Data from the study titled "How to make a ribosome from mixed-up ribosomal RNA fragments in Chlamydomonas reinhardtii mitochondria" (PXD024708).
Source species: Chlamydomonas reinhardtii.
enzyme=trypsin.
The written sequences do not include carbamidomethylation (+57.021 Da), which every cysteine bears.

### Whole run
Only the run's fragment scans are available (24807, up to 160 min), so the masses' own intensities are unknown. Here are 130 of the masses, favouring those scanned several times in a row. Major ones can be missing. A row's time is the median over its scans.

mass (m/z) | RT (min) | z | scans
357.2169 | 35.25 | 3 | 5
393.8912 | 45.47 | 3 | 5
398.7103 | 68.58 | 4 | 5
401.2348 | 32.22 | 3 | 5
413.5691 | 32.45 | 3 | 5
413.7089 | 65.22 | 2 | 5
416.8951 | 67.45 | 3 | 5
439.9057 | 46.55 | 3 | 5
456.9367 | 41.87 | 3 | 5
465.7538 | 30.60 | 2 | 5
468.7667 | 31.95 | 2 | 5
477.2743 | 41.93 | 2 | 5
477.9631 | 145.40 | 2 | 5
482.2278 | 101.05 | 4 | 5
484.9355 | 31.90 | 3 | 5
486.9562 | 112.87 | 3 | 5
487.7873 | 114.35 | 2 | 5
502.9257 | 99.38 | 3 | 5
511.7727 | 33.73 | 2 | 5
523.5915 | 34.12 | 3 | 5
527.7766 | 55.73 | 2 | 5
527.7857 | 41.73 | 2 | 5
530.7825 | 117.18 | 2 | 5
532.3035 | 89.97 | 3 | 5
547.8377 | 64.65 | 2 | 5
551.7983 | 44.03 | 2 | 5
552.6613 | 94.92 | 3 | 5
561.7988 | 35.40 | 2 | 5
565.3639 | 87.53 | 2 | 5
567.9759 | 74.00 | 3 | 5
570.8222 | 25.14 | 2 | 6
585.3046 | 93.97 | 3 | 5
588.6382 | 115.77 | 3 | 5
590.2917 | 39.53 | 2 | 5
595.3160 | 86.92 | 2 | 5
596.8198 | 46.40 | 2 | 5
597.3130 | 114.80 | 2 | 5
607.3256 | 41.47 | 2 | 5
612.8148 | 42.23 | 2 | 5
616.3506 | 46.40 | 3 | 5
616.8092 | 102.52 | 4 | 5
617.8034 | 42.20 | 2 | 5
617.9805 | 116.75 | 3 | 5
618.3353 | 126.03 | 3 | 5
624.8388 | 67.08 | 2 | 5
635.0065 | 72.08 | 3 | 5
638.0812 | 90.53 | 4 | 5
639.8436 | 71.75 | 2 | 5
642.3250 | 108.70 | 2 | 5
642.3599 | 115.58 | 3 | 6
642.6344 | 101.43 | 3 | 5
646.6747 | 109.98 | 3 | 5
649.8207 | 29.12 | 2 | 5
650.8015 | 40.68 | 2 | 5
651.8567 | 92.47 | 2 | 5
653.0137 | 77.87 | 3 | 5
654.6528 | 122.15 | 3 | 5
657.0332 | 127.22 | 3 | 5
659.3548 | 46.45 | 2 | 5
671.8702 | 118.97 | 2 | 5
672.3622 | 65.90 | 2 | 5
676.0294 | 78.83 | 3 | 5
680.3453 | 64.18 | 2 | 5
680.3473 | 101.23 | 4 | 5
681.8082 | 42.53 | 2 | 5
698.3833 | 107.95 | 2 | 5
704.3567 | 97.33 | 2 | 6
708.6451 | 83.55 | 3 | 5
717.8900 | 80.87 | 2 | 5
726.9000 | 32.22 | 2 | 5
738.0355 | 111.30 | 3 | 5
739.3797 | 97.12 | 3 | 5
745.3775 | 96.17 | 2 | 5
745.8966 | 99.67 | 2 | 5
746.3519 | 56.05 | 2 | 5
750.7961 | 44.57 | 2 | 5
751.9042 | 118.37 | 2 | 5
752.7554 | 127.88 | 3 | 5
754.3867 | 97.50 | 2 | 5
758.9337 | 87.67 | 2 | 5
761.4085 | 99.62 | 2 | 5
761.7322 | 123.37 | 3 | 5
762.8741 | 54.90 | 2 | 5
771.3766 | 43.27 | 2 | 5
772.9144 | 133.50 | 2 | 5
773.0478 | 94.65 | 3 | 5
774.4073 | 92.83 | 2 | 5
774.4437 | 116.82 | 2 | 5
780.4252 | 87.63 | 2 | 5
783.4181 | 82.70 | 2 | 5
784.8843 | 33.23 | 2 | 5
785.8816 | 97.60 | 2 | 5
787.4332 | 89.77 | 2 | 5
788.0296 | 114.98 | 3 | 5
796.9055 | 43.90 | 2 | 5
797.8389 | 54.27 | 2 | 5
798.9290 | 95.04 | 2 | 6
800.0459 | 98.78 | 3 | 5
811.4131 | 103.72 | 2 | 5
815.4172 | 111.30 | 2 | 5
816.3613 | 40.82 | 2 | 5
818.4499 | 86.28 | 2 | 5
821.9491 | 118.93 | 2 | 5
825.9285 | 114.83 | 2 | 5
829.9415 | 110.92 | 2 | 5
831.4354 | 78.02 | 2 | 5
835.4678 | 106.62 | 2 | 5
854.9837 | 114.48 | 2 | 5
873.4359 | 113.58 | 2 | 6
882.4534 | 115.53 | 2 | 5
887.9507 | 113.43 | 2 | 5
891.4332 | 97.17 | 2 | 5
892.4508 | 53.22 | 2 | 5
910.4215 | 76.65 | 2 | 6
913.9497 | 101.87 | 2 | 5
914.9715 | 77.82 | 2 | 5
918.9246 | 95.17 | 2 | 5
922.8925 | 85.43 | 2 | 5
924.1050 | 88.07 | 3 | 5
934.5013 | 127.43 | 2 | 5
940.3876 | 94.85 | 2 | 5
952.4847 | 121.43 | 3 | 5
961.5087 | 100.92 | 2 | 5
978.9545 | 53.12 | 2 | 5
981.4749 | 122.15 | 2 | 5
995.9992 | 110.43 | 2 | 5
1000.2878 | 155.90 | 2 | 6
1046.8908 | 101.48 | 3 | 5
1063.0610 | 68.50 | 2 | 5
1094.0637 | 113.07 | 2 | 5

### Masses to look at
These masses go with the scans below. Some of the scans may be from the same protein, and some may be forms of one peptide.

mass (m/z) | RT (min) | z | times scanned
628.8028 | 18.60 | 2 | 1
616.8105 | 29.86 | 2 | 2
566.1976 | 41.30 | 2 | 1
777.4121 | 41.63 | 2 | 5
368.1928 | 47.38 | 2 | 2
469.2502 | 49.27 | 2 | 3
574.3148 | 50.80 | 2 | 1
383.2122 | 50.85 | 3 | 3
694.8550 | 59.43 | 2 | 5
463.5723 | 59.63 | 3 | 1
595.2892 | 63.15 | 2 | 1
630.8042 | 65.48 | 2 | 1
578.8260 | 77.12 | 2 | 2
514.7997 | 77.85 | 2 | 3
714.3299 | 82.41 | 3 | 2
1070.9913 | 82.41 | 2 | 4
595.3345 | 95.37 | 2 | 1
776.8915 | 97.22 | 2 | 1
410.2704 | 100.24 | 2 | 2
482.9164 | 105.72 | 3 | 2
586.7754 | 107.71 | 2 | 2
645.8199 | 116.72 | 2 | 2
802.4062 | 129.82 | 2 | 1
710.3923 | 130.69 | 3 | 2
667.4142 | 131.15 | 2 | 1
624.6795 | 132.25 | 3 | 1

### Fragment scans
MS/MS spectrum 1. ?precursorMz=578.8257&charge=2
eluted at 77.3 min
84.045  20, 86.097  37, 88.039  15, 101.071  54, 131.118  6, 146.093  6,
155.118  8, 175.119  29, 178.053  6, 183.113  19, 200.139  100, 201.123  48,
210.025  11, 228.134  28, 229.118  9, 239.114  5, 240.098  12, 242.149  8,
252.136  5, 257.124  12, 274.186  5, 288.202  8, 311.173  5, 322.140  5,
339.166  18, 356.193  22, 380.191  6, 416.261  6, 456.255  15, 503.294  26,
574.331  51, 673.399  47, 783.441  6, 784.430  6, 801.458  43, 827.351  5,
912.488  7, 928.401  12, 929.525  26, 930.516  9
Labelled peaks:
  175.119 y1 +R
  288.202 y2 +L
  416.261 y3 +Q
  503.294 y4 +S
  574.331 y5 +A
  673.399 y6 +V
  801.458 y7 +Q
  228.134 b2 +NL
  356.193 b3 +Q
  783.441 y7-H2O
  784.430 y7-NH3
  912.488 y8-NH3
  456.255 y8-H2O^2+
  339.166 b3-NH3
  200.139 a2
  242.149 int(LQ)
  257.124 int(QQ)
  84.045 Q-NH3 immonium
  86.097 L/I immonium
  101.071 Q immonium
Ranked matches:
1. NLQQVASQLR - firm
Protein: Small ribosomal subunit protein uS9c (CHLRE_02g106750v5, A0A2K3E2Q3)

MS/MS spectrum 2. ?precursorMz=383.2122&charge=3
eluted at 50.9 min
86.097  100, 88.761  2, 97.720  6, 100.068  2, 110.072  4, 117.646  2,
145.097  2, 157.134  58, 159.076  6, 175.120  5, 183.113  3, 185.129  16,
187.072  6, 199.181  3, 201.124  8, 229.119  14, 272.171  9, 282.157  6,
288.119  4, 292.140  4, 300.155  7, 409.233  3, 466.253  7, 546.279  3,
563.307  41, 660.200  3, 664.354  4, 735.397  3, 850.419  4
Labelled peaks:
  175.120 y1 +R
  272.171 y2 +P
  409.233 y3 +H
  466.253 y4 +G
  563.307 y5 +P
  282.157 y5^2+
  664.354 y6 +T
  735.397 y7 +A
  850.419 y8 +D
  185.129 b2 +AL
  546.279 y5-NH3
  157.134 a2
  159.076 int(DA-CO)
  187.072 int(DA)
  201.124 int(LD-CO)
  229.119 int(LD)
  288.119 int(DAT)
  292.140 int(PGH)
  300.155 int(LDA)
  86.097 L/I immonium
  110.072 H immonium
Ranked matches:
1. ALLDATPGHPR - firm
Protein: Small ribosomal subunit protein uS9c (CHLRE_02g106750v5, A0A2K3E2Q3)

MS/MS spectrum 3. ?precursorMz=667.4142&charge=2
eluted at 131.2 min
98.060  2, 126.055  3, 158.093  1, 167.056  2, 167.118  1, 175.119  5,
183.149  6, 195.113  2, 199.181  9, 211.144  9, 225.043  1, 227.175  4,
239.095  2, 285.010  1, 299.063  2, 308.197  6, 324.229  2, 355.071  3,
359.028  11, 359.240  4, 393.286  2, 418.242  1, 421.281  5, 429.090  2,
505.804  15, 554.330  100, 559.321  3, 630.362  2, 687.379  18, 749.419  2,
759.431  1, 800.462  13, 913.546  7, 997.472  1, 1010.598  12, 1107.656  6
Labelled peaks:
  175.119 y1 +R
  359.240 y3 +AL
  559.321 y5 +AE
  630.362 y6 +A
  687.379 y7 +G
  800.462 y8 +I
  913.546 y9 +L
  1010.598 y10 +P
  505.804 y10^2+
  1107.656 y11 +P
  554.330 y11^2+
  227.175 b2 +LL
  324.229 b3 +P
  421.281 b4 +P
  158.093 y1-NH3
  199.181 a2
  393.286 a4
  167.118 int(PP-CO)
  183.149 int(LP-CO)
  195.113 int(PP)
  211.144 int(LP)
  308.197 int(LPP)
Ranked matches:
1. LLPPLIGAAEALR - firm
Protein: Uncharacterized protein (CHLREDRAFT_94580, A0ABF7PHH5)

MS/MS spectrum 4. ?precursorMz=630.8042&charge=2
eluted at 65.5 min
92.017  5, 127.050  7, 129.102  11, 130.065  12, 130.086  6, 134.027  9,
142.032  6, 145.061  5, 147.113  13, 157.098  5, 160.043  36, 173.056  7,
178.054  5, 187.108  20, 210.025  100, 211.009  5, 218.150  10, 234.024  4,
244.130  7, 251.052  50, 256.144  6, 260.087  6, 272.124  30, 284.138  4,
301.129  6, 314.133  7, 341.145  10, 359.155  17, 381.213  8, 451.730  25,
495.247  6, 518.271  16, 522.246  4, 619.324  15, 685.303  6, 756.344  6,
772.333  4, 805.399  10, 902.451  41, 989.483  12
Labelled peaks:
  147.113 y1 +K
  218.150 y2 +A
  381.213 y3 +Y
  518.271 y4 +H
  619.324 y5 +T
  805.399 y6 +W
  902.451 y7 +P
  451.730 y7^2+
  989.483 y8 +S
  495.247 y8^2+
  173.056 b2 +GD
  272.124 b3 +V
  359.155 b4 +S
  129.102 y1-H2O
  130.086 y1-NH3
  341.145 b4-H2O
  145.061 a2
  244.130 a3
  187.108 int(VS)
  256.144 int(PW-CO)
  284.138 int(PW)
  301.129 int(HY)
  522.246 int(PWTH)
  756.344 int(PWTHYA)
Ranked matches:
1. GDVSPWTHYAK - firm
Protein: Small ribosomal subunit protein uS9c (CHLRE_02g106750v5, A0A2K3E2Q3)

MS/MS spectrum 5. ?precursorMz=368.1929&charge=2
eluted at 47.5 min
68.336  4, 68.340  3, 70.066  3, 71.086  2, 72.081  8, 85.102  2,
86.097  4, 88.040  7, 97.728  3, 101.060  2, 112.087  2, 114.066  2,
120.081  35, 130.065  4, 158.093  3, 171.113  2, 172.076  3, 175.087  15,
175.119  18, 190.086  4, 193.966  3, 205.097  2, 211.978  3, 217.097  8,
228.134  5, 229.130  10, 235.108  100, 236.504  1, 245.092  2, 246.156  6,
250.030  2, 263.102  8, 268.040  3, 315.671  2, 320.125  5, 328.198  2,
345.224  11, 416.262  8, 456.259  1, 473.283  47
Labelled peaks:
  175.119 y1 +R
  246.156 y2 +A
  345.224 y3 +V
  416.262 y4 +A
  473.283 y5 +G
  263.102 b2 +DF
  320.125 b3 +G
  158.093 y1-NH3
  229.130 y2-NH3
  328.198 y3-NH3
  456.259 y5-NH3
  245.092 b2-H2O
  88.040 a1
  235.108 a2
  171.113 int(AV)
  205.097 int(FG)
  228.134 int(GAV)
  72.081 V immonium
  112.087 R-NH3 immonium
  120.081 F immonium
Ranked matches:
1. DFGAVAR - firm
Protein: Small ribosomal subunit protein uS9c (CHLRE_02g106750v5, A0A2K3E2Q3)

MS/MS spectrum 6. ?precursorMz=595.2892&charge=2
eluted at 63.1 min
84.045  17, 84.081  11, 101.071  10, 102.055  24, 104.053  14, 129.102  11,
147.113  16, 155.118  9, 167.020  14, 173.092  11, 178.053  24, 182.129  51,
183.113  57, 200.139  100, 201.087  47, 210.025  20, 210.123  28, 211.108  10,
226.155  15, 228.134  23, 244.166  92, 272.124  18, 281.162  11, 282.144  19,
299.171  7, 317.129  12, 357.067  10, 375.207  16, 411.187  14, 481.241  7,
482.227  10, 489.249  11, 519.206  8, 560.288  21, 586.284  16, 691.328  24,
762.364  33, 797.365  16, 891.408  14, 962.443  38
Labelled peaks:
  147.113 y1 +K
  244.166 y2 +P
  375.207 y3 +M
  489.249 y4 +N
  560.288 y5 +A
  691.328 y6 +M
  762.364 y7 +A
  891.408 y8 +E
  962.443 y9 +A
  228.134 b2 +QV
  299.171 b3 +A
  129.102 y1-H2O
  226.155 y2-H2O
  210.123 b2-H2O
  211.108 b2-NH3
  281.162 b3-H2O
  282.144 b3-NH3
  411.187 b4-NH3
  481.241 b5-H2O
  482.227 b5-NH3
  797.365 b8-H2O
  101.071 a1
  200.139 a2
  586.284 parent-H2O^2+
  173.092 int(AE-CO)
  201.087 int(AE)
  272.124 int(AEA)
  317.129 int(MAN)
  84.045 E-H2O immonium
  84.081 K-NH3 immonium
  102.055 E immonium
  104.053 M immonium
Ranked matches:
1. QVAEAMANMPK - firm
Protein: Uncharacterized protein (CHLREDRAFT_94580, A0ABF7PHH5)

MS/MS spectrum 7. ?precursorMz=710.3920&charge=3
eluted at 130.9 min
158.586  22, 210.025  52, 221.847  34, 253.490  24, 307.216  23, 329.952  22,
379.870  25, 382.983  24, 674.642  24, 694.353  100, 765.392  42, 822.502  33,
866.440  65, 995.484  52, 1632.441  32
Labelled peaks:
  694.353 y6
  765.392 y7 +A
  866.440 y8 +T
  995.484 y9 +E
Ranked matches:
1. EKVLAPLALAGAETAYDVAAR - good
Protein: Small ribosomal subunit protein uS9c (CHLRE_02g106750v5, A0A2K3E2Q3)

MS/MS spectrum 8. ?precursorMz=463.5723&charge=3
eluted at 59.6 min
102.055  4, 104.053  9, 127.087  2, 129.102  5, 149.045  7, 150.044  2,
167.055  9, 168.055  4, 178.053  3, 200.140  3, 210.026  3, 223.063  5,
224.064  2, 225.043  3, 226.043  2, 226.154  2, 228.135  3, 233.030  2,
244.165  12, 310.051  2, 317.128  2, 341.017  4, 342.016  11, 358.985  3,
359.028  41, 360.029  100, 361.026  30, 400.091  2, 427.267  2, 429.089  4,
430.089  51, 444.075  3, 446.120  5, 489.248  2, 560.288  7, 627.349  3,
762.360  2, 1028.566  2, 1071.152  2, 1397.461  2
Compared with scan 6, the neutral mass is about 199.13 Da heavier. Shared peaks include scan 6's y2, y4, y5 and y7. Shifted by that mass: that scan's b2 to 427.267 (b4 here).
Labelled peaks:
  244.165 y2 +PK
  489.248 y4 +NM
  560.288 y5 +A
  762.360 y7 +AM
  200.140 b2 +AK
  427.267 b4 +QV
  627.349 b6 +AE
  129.102 y1-H2O
  226.154 y2-H2O
  102.055 E immonium
  104.053 M immonium
Ranked matches:
1. AKQVAEAMANMPK - good
Protein: Uncharacterized protein (CHLREDRAFT_94580, A0ABF7PHH5)

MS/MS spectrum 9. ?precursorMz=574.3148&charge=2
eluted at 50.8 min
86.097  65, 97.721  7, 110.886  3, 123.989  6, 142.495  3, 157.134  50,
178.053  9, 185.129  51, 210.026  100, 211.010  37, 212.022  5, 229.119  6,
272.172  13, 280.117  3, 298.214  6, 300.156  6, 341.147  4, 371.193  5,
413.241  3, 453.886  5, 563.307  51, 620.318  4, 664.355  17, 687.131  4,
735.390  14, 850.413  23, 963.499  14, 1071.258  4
Same neutral mass as scan 2, at another charge and at about the same time. The peaks in common include scan 2's b2, y2, y5, y6, y7 and y8.
Labelled peaks:
  272.172 y2 +PR
  563.307 y5 +PGH
  664.355 y6 +T
  735.390 y7 +A
  850.413 y8 +D
  963.499 y9 +L
  185.129 b2 +AL
  298.214 b3 +L
  413.241 b4 +D
  157.134 a2
  229.119 int(LD)
  300.156 int(LDA)
  86.097 L/I immonium
Ranked matches:
1. ALLDATPGHPR - firm
Protein: Small ribosomal subunit protein uS9c (CHLRE_02g106750v5, A0A2K3E2Q3)

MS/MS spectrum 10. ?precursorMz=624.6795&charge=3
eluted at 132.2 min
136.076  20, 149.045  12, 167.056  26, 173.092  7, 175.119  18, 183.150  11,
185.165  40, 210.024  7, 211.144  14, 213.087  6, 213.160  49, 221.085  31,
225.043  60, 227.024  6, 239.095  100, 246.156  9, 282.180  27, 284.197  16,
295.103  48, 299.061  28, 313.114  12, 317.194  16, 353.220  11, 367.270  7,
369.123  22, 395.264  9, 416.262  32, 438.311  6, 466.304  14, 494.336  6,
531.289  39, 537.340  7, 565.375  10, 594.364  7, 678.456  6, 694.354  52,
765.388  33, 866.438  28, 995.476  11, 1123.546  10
Against scan 7, this peptide measures about 257.14 Da lighter. The peaks in common include scan 7's y6, y7, y8 and y9.
Labelled peaks:
  175.119 y1 +R
  246.156 y2 +A
  317.194 y3 +A
  416.262 y4 +V
  531.289 y5 +D
  694.354 y6 +Y
  765.388 y7 +A
  866.438 y8 +T
  995.476 y9 +E
  1123.546 y11 +GA
  213.160 b2 +VL
  284.197 b3 +A
  494.336 b5 +PL
  565.375 b6 +A
  678.456 b7 +L
  185.165 a2
  173.092 int(TA)
  183.150 int(PL-CO)
  211.144 int(PL)
  282.180 int(LAP)
  353.220 int(APLA)
  395.264 int(LAPL)
  466.304 int(PLALA)
  136.076 Y immonium
Ranked matches:
1. VLAPLALAGAETAYDVAAR - firm
Protein: Small ribosomal subunit protein uS9c (CHLRE_02g106750v5, A0A2K3E2Q3)

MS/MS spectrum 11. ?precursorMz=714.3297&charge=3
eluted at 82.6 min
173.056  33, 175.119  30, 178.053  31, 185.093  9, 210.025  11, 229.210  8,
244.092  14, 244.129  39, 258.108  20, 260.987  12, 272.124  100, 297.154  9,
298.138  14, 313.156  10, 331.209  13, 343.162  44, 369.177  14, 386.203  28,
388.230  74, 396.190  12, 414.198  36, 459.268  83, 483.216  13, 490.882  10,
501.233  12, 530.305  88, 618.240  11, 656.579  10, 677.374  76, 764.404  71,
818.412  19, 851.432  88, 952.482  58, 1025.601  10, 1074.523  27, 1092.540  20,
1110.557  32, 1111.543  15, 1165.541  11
Labelled peaks:
  175.119 y1 +R
  331.209 y3 +GV
  388.230 y4 +G
  459.268 y5 +A
  530.305 y6 +A
  677.374 y7 +F
  764.404 y8 +S
  851.432 y9 +S
  952.482 y10 +T
  1110.557 y12 +GT
  173.056 b2 +DG
  272.124 b3 +V
  343.162 b4 +A
  414.198 b5 +A
  501.233 b6 +S
  1092.540 y12-H2O
  396.190 b5-H2O
  483.216 b6-H2O
  244.129 a3
  386.203 a5
  244.092 int(DGA)
  258.108 int(ADA)
Ranked matches:
1. DGVAASTDGADAGTTSSFAAGGVR - firm
Protein: Small ribosomal subunit protein uS9c (CHLRE_02g106750v5, A0A2K3E2Q3)

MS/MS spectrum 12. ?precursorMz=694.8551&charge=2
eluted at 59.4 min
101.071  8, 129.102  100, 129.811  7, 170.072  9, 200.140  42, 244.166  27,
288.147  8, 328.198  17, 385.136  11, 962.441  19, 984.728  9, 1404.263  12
Labelled peaks:
  244.166 y2 +PK
  962.441 y9
  200.140 b2 +AK
  328.198 b3 +Q
  129.102 y1-H2O
  101.071 Q immonium
Ranked matches:
1. AKQVAEAMANMPK - good
Protein: Uncharacterized protein (CHLREDRAFT_94580, A0ABF7PHH5)

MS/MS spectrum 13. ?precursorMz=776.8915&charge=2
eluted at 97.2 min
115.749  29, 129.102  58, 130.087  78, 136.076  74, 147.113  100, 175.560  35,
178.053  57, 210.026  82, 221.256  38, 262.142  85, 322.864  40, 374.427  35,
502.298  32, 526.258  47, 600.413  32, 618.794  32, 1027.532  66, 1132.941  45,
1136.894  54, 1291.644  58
Labelled peaks:
  147.113 y1 +K
  262.142 y2 +D
  1027.532 b8
  1291.644 b10 +TY
  129.102 y1-H2O
  130.087 y1-NH3
  136.076 Y immonium
Ranked matches:
1. [-17.0265]-QRLNQYLQTYDK - good
Protein: 60S acidic ribosomal protein P0 (CHLRE_12g520500v5, A8J5Z0)

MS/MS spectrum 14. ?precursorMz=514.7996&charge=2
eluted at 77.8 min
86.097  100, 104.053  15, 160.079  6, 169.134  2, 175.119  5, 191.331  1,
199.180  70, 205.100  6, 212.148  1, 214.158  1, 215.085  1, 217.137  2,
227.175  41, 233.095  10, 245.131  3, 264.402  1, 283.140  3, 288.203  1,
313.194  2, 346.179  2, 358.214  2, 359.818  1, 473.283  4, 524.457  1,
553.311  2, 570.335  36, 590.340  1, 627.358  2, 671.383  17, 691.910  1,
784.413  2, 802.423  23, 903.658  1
Labelled peaks:
  175.119 y1 +R
  288.203 y2 +I
  473.283 y4 +GQ
  570.335 y5 +P
  671.383 y6 +T
  802.423 y7 +M
  227.175 b2 +LL
  358.214 b3 +M
  553.311 y5-NH3
  784.413 y7-H2O
  199.180 a2
  205.100 int(MT-CO)
  215.085 int(MT-H2O)
  217.137 int(LM-CO)
  233.095 int(MT)
  245.131 int(LM)
  283.140 int(PGQ)
  346.179 int(LMT)
  86.097 L/I immonium
  104.053 M immonium
Ranked matches:
1. LLMTPGQIR - firm
Protein: Uncharacterized protein (CHLREDRAFT_94580, A0ABF7PHH5)

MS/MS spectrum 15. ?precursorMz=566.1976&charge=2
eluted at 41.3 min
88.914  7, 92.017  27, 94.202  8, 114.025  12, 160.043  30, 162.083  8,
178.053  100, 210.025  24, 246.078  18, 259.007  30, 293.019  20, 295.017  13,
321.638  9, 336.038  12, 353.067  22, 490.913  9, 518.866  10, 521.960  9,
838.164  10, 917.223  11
Labelled peaks: nothing assigned
Ranked matches: no reliable match

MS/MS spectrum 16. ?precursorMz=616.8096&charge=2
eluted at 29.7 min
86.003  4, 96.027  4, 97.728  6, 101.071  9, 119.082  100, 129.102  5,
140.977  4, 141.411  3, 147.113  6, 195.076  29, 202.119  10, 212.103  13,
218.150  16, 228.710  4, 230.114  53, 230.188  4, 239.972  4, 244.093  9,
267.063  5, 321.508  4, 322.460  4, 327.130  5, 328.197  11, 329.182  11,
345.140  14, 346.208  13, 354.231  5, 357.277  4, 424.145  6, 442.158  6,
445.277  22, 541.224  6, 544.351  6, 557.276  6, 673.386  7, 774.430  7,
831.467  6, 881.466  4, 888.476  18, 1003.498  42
Labelled peaks:
  147.113 y1 +K
  218.150 y2 +A
  346.208 y3 +Q
  445.277 y4 +V
  544.351 y5 +V
  673.386 y6 +E
  774.430 y7 +T
  831.467 y8 +G
  888.476 y9 +G
  1003.498 y10 +D
  230.114 b2 +TQ
  345.140 b3 +D
  129.102 y1-H2O
  329.182 y3-NH3
  328.197 y6-H2O^2+
  557.276 y11-H2O^2+
  212.103 b2-H2O
  327.130 b3-H2O
  442.158 b5-NH3
  202.119 a2
  244.093 int(QD)
  101.071 Q immonium
Ranked matches:
1. TQDGGTEVVQAK - firm
Protein: Malate dehydrogenase, mitochondrial (Q42686)

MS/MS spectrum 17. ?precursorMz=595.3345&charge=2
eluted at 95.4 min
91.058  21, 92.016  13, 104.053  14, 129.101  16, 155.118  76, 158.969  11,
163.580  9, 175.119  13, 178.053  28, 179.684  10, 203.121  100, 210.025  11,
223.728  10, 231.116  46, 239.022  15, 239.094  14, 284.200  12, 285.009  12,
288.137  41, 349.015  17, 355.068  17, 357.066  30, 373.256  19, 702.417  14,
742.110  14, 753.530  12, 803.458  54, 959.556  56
Labelled peaks:
  175.119 y1 +R
  373.256 y3 +VV
  702.417 y6 +TLD
  803.458 y7 +T
  959.556 y9 +GV
  231.116 b2 +VM
  288.137 b3 +G
  203.121 a2
  104.053 M immonium
Ranked matches:
1. VMGVTTLDVVR - firm
Protein: Malate dehydrogenase, mitochondrial (Q42686)

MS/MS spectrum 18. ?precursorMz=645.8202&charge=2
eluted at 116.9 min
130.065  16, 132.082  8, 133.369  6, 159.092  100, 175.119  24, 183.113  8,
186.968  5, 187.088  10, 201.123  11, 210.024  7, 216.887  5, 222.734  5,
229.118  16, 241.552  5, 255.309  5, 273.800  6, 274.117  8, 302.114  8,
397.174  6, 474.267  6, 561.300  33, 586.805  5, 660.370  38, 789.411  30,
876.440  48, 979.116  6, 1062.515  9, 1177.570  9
Labelled peaks:
  175.119 y1 +R
  474.267 y4 +ALD
  561.300 y5 +S
  660.370 y6 +V
  789.411 y7 +E
  876.440 y8 +S
  1062.515 y9 +W
  229.118 b2 +LD
  201.123 a2
  274.117 int(WS)
  302.114 int(DW)
  159.092 W immonium
Ranked matches:
1. LDWSEVSALDR - firm
Protein: Uncharacterized protein (CHLREDRAFT_94580, A0ABF7PHH5)

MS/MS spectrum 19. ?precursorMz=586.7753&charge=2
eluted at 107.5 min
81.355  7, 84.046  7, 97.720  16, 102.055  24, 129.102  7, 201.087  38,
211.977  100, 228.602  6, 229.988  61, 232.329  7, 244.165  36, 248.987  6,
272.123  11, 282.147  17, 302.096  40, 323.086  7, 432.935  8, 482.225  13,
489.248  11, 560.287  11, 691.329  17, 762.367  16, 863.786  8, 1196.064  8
Compared with scan 6, the neutral mass is about 17.03 Da lighter. The peaks in common include scan 6's y2, y4, y5, y6 and y7. Moved by the same mass: scan 6's b3 to 282.147.
Labelled peaks:
  244.165 y2 +PK
  489.248 y4 +NM
  560.287 y5 +A
  691.329 y6 +M
  762.367 y7 +A
  282.147 b3 +[-17.0265]-QVA
  482.225 b5 +EA
  129.102 y1-H2O
  84.046 a1
  272.123 int(AEA)
  102.055 E immonium
Ranked matches:
1. [-17.0265]-QVAEAMANMPK - firm
Protein: Uncharacterized protein (CHLREDRAFT_94580, A0ABF7PHH5)

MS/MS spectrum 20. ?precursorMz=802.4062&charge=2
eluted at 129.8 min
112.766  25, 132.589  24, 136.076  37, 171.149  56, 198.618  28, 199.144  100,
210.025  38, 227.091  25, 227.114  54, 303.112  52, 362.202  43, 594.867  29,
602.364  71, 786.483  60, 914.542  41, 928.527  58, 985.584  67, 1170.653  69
Labelled peaks:
  602.364 y6
  786.483 y8 +AI
  914.542 y9 +Q
  985.584 y10 +A
  1170.653 y12 +GQ
  303.112 b4
Ranked matches:
1. GGGMMGQAQAIATALAR - good
Protein: Small ribosomal subunit protein uS9c (CHLRE_02g106750v5, A0A2K3E2Q3)

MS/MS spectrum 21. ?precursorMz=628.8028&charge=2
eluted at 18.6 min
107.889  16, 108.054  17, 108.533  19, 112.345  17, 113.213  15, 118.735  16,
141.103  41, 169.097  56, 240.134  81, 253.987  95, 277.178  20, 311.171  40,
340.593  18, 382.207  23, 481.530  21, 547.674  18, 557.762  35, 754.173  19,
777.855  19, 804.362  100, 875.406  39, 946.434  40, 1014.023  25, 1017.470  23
Labelled peaks:
  804.362 y8
  875.406 y9 +A
  946.434 y10 +A
  1017.470 y11 +A
  557.762 y12^2+ +P
  240.134 b3 +AAP
  311.171 b4 +A
  382.207 b5 +A
  141.103 int(AP-CO)
  169.097 int(AP)
Ranked matches:
1. AAPAAAGGASNQDR - good
Protein: Small ribosomal subunit protein uS9c (CHLRE_02g106750v5, A0A2K3E2Q3)

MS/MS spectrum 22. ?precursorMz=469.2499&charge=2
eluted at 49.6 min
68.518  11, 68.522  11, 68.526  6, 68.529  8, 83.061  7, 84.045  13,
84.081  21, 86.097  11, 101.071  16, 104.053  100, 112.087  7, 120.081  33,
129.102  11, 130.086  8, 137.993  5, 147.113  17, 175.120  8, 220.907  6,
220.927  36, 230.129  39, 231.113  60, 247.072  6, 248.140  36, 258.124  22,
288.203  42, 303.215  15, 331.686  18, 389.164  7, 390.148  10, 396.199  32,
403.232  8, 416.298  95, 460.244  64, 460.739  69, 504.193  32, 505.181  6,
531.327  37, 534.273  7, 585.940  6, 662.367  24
Labelled peaks:
  147.113 y1 +K
  303.215 y2 +R
  416.298 y3 +I
  531.327 y4 +D
  662.367 y5 +M
  331.686 y5^2+
  396.199 b6^2+
  129.102 y1-H2O
  130.086 y1-NH3
  258.124 b2-H2O
  389.164 b3-H2O
  390.148 b3-NH3
  504.193 b4-H2O
  505.181 b4-NH3
  101.071 a1
  248.140 a2
  460.244 parent-H2O^2+
  460.739 parent-NH3^2+
  84.045 Q-NH3 immonium
  84.081 K-NH3 immonium
  86.097 L/I immonium
  104.053 M immonium
  112.087 R-NH3 immonium
  120.081 F immonium
Ranked matches:
1. QFMDIRK - firm
Protein: 60S acidic ribosomal protein P0 (CHLRE_12g520500v5, A8J5Z0)

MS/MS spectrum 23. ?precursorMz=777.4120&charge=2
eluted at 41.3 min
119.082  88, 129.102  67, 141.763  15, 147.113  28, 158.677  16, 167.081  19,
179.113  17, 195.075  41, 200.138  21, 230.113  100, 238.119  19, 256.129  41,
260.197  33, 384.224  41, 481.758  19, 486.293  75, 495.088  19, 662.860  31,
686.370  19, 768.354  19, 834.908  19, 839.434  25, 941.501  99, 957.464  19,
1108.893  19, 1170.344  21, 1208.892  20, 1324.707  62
Labelled peaks:
  147.113 y1 +K
  260.197 y2 +L
  486.293 y4 +PE
  686.370 y6 +AE
  941.501 y9 +PSA
  1324.707 y13
  662.860 y13^2+
  230.113 b2 +TQ
  129.102 y1-H2O
  200.138 int(AK)
  238.119 int(PSA-H2O)
  256.129 int(PSA)
  384.224 int(PSAK)
Ranked matches:
1. TQPSAKPSAAEPELK - good
Protein: Small ribosomal subunit protein uS9c (CHLRE_02g106750v5, A0A2K3E2Q3)

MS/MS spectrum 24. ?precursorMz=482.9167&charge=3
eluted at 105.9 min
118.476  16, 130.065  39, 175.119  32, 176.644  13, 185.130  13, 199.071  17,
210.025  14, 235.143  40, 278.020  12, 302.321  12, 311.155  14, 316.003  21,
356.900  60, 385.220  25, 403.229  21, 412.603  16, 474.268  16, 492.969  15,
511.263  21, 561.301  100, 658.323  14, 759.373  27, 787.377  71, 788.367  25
Against scan 18, this peptide measures about 156.10 Da heavier. Recurring here: scan 18's y1, y4 and y5. Moved by the same mass: that scan's b2 to 385.220 (b3 here).
Labelled peaks:
  175.119 y1 +R
  403.229 y3 +LD
  474.268 y4 +A
  561.301 y5 +S
  385.220 b3 +RLD
  658.323 b5 +WS
  787.377 b6 +E
  185.130 int(AL)
Ranked matches:
1. RLDWSEVSALDR - firm
Protein: Uncharacterized protein (CHLREDRAFT_94580, A0ABF7PHH5)

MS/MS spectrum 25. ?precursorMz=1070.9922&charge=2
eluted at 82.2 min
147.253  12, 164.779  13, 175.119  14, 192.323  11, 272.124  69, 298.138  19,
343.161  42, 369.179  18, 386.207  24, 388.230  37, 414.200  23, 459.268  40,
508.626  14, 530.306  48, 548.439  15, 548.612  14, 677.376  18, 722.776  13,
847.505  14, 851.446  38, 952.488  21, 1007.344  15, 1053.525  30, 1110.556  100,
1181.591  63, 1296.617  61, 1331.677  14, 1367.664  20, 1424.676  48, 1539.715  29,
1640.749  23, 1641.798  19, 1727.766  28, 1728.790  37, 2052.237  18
The same neutral mass as scan 11, at another charge and at about the same time. Shared peaks include that scan's y1, y4, y5, y6, y7, y9, y10 and y12.
Labelled peaks:
  175.119 y1 +R
  388.230 y4 +GGV
  459.268 y5 +A
  530.306 y6 +A
  677.376 y7 +F
  851.446 y9 +SS
  952.488 y10 +T
  1053.525 y11 +T
  1110.556 y12 +G
  1181.591 y13 +A
  1296.617 y14 +D
  1367.664 y15 +A
  1424.676 y16 +G
  1539.715 y17 +D
  1640.749 y18 +T
  1727.766 y19 +S
  272.124 b3 +DGV
  343.161 b4 +A
  414.200 b5 +A
  386.207 a5
Ranked matches:
1. DGVAASTDGADAGTTSSFAAGGVR - firm
Protein: Small ribosomal subunit protein uS9c (CHLRE_02g106750v5, A0A2K3E2Q3)

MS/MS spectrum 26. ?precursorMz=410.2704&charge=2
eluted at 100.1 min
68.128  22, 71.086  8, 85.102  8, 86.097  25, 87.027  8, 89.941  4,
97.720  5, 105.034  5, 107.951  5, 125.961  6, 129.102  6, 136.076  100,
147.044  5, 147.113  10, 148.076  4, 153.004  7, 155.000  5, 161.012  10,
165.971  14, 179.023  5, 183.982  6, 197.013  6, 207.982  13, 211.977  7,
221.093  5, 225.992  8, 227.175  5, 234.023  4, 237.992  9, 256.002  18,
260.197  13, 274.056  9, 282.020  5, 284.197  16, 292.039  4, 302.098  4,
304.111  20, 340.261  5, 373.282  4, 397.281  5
Labelled peaks:
  147.113 y1 +K
  260.197 y2 +L
  373.282 y3 +I
  221.093 b2 +YG
  129.102 y1-H2O
  284.197 int(GLL)
  340.261 int(LLI)
  397.281 int(GLLI)
  86.097 L/I immonium
  136.076 Y immonium
Ranked matches:
1. YGLLILK - speculative
Protein: 60S acidic ribosomal protein P0 (CHLRE_12g520500v5, A8J5Z0), if the peptide is right

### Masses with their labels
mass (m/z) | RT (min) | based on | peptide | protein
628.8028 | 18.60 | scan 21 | AAPAAAGGASNQDR | Small ribosomal subunit protein uS9c (A0A2K3E2Q3)
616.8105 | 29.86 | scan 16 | TQDGGTEVVQAK | Malate dehydrogenase, mitochondrial (Q42686)
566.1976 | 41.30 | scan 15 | unlabelled | -
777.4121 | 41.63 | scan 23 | TQPSAKPSAAEPELK | Small ribosomal subunit protein uS9c (A0A2K3E2Q3)
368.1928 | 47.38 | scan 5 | DFGAVAR | Small ribosomal subunit protein uS9c (A0A2K3E2Q3)
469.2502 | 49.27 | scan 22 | QFMDIRK | 60S acidic ribosomal protein P0 (A8J5Z0)
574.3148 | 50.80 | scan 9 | ALLDATPGHPR | Small ribosomal subunit protein uS9c (A0A2K3E2Q3)
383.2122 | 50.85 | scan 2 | ALLDATPGHPR | Small ribosomal subunit protein uS9c (A0A2K3E2Q3)
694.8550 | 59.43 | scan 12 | AKQVAEAMANMPK | Uncharacterized protein (A0ABF7PHH5)
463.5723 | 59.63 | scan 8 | AKQVAEAMANMPK | Uncharacterized protein (A0ABF7PHH5)
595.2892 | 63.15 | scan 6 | QVAEAMANMPK | Uncharacterized protein (A0ABF7PHH5)
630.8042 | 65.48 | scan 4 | GDVSPWTHYAK | Small ribosomal subunit protein uS9c (A0A2K3E2Q3)
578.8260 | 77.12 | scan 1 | NLQQVASQLR | Small ribosomal subunit protein uS9c (A0A2K3E2Q3)
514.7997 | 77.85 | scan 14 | LLMTPGQIR | Uncharacterized protein (A0ABF7PHH5)
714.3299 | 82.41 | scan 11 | DGVAASTDGADAGTTSSFAAGGVR | Small ribosomal subunit protein uS9c (A0A2K3E2Q3)
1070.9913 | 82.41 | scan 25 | DGVAASTDGADAGTTSSFAAGGVR | Small ribosomal subunit protein uS9c (A0A2K3E2Q3)
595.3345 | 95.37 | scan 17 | VMGVTTLDVVR | Malate dehydrogenase, mitochondrial (Q42686)
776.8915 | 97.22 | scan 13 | [-17.0265]-QRLNQYLQTYDK | 60S acidic ribosomal protein P0 (A8J5Z0)
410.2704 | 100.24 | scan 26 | YGLLILK (only a guess) | 60S acidic ribosomal protein P0 (A8J5Z0), if the peptide is right
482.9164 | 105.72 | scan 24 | RLDWSEVSALDR | Uncharacterized protein (A0ABF7PHH5)
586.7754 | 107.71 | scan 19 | [-17.0265]-QVAEAMANMPK | Uncharacterized protein (A0ABF7PHH5)
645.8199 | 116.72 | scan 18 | LDWSEVSALDR | Uncharacterized protein (A0ABF7PHH5)
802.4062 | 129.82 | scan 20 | GGGMMGQAQAIATALAR | Small ribosomal subunit protein uS9c (A0A2K3E2Q3)
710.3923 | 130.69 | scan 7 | EKVLAPLALAGAETAYDVAAR | Small ribosomal subunit protein uS9c (A0A2K3E2Q3)
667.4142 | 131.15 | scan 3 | LLPPLIGAAEALR | Uncharacterized protein (A0ABF7PHH5)
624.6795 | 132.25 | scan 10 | VLAPLALAGAETAYDVAAR | Small ribosomal subunit protein uS9c (A0A2K3E2Q3)

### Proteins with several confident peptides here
- Scans 1, 2, 4, 5, 7, 9, 10, 11, 20, 21, 23 and 25: 10 peptides of Small ribosomal subunit protein uS9c (CHLRE_02g106750v5, A0A2K3E2Q3). These scans cover residues 46-74, 123-146, 159-179, 217-234, 354-374 and 377-393 of its 446 residues.
- Scans 3, 6, 8, 12, 14, 18, 19 and 24: 6 peptides of Uncharacterized protein (CHLREDRAFT_94580, A0ABF7PHH5). These scans cover residues 22-34, 80-92 and 102-122 of its 134 residues.
- Scans 13 and 22: 2 peptides of 60S acidic ribosomal protein P0 (CHLRE_12g520500v5, A8J5Z0). These scans cover residues 16-27 and 40-46 of its 320 residues. Scan 26 may belong here too.
- Scans 16 and 17: 2 peptides of Malate dehydrogenase, mitochondrial (Q42686). These scans cover residues 203-213 and 267-278 of its 373 residues.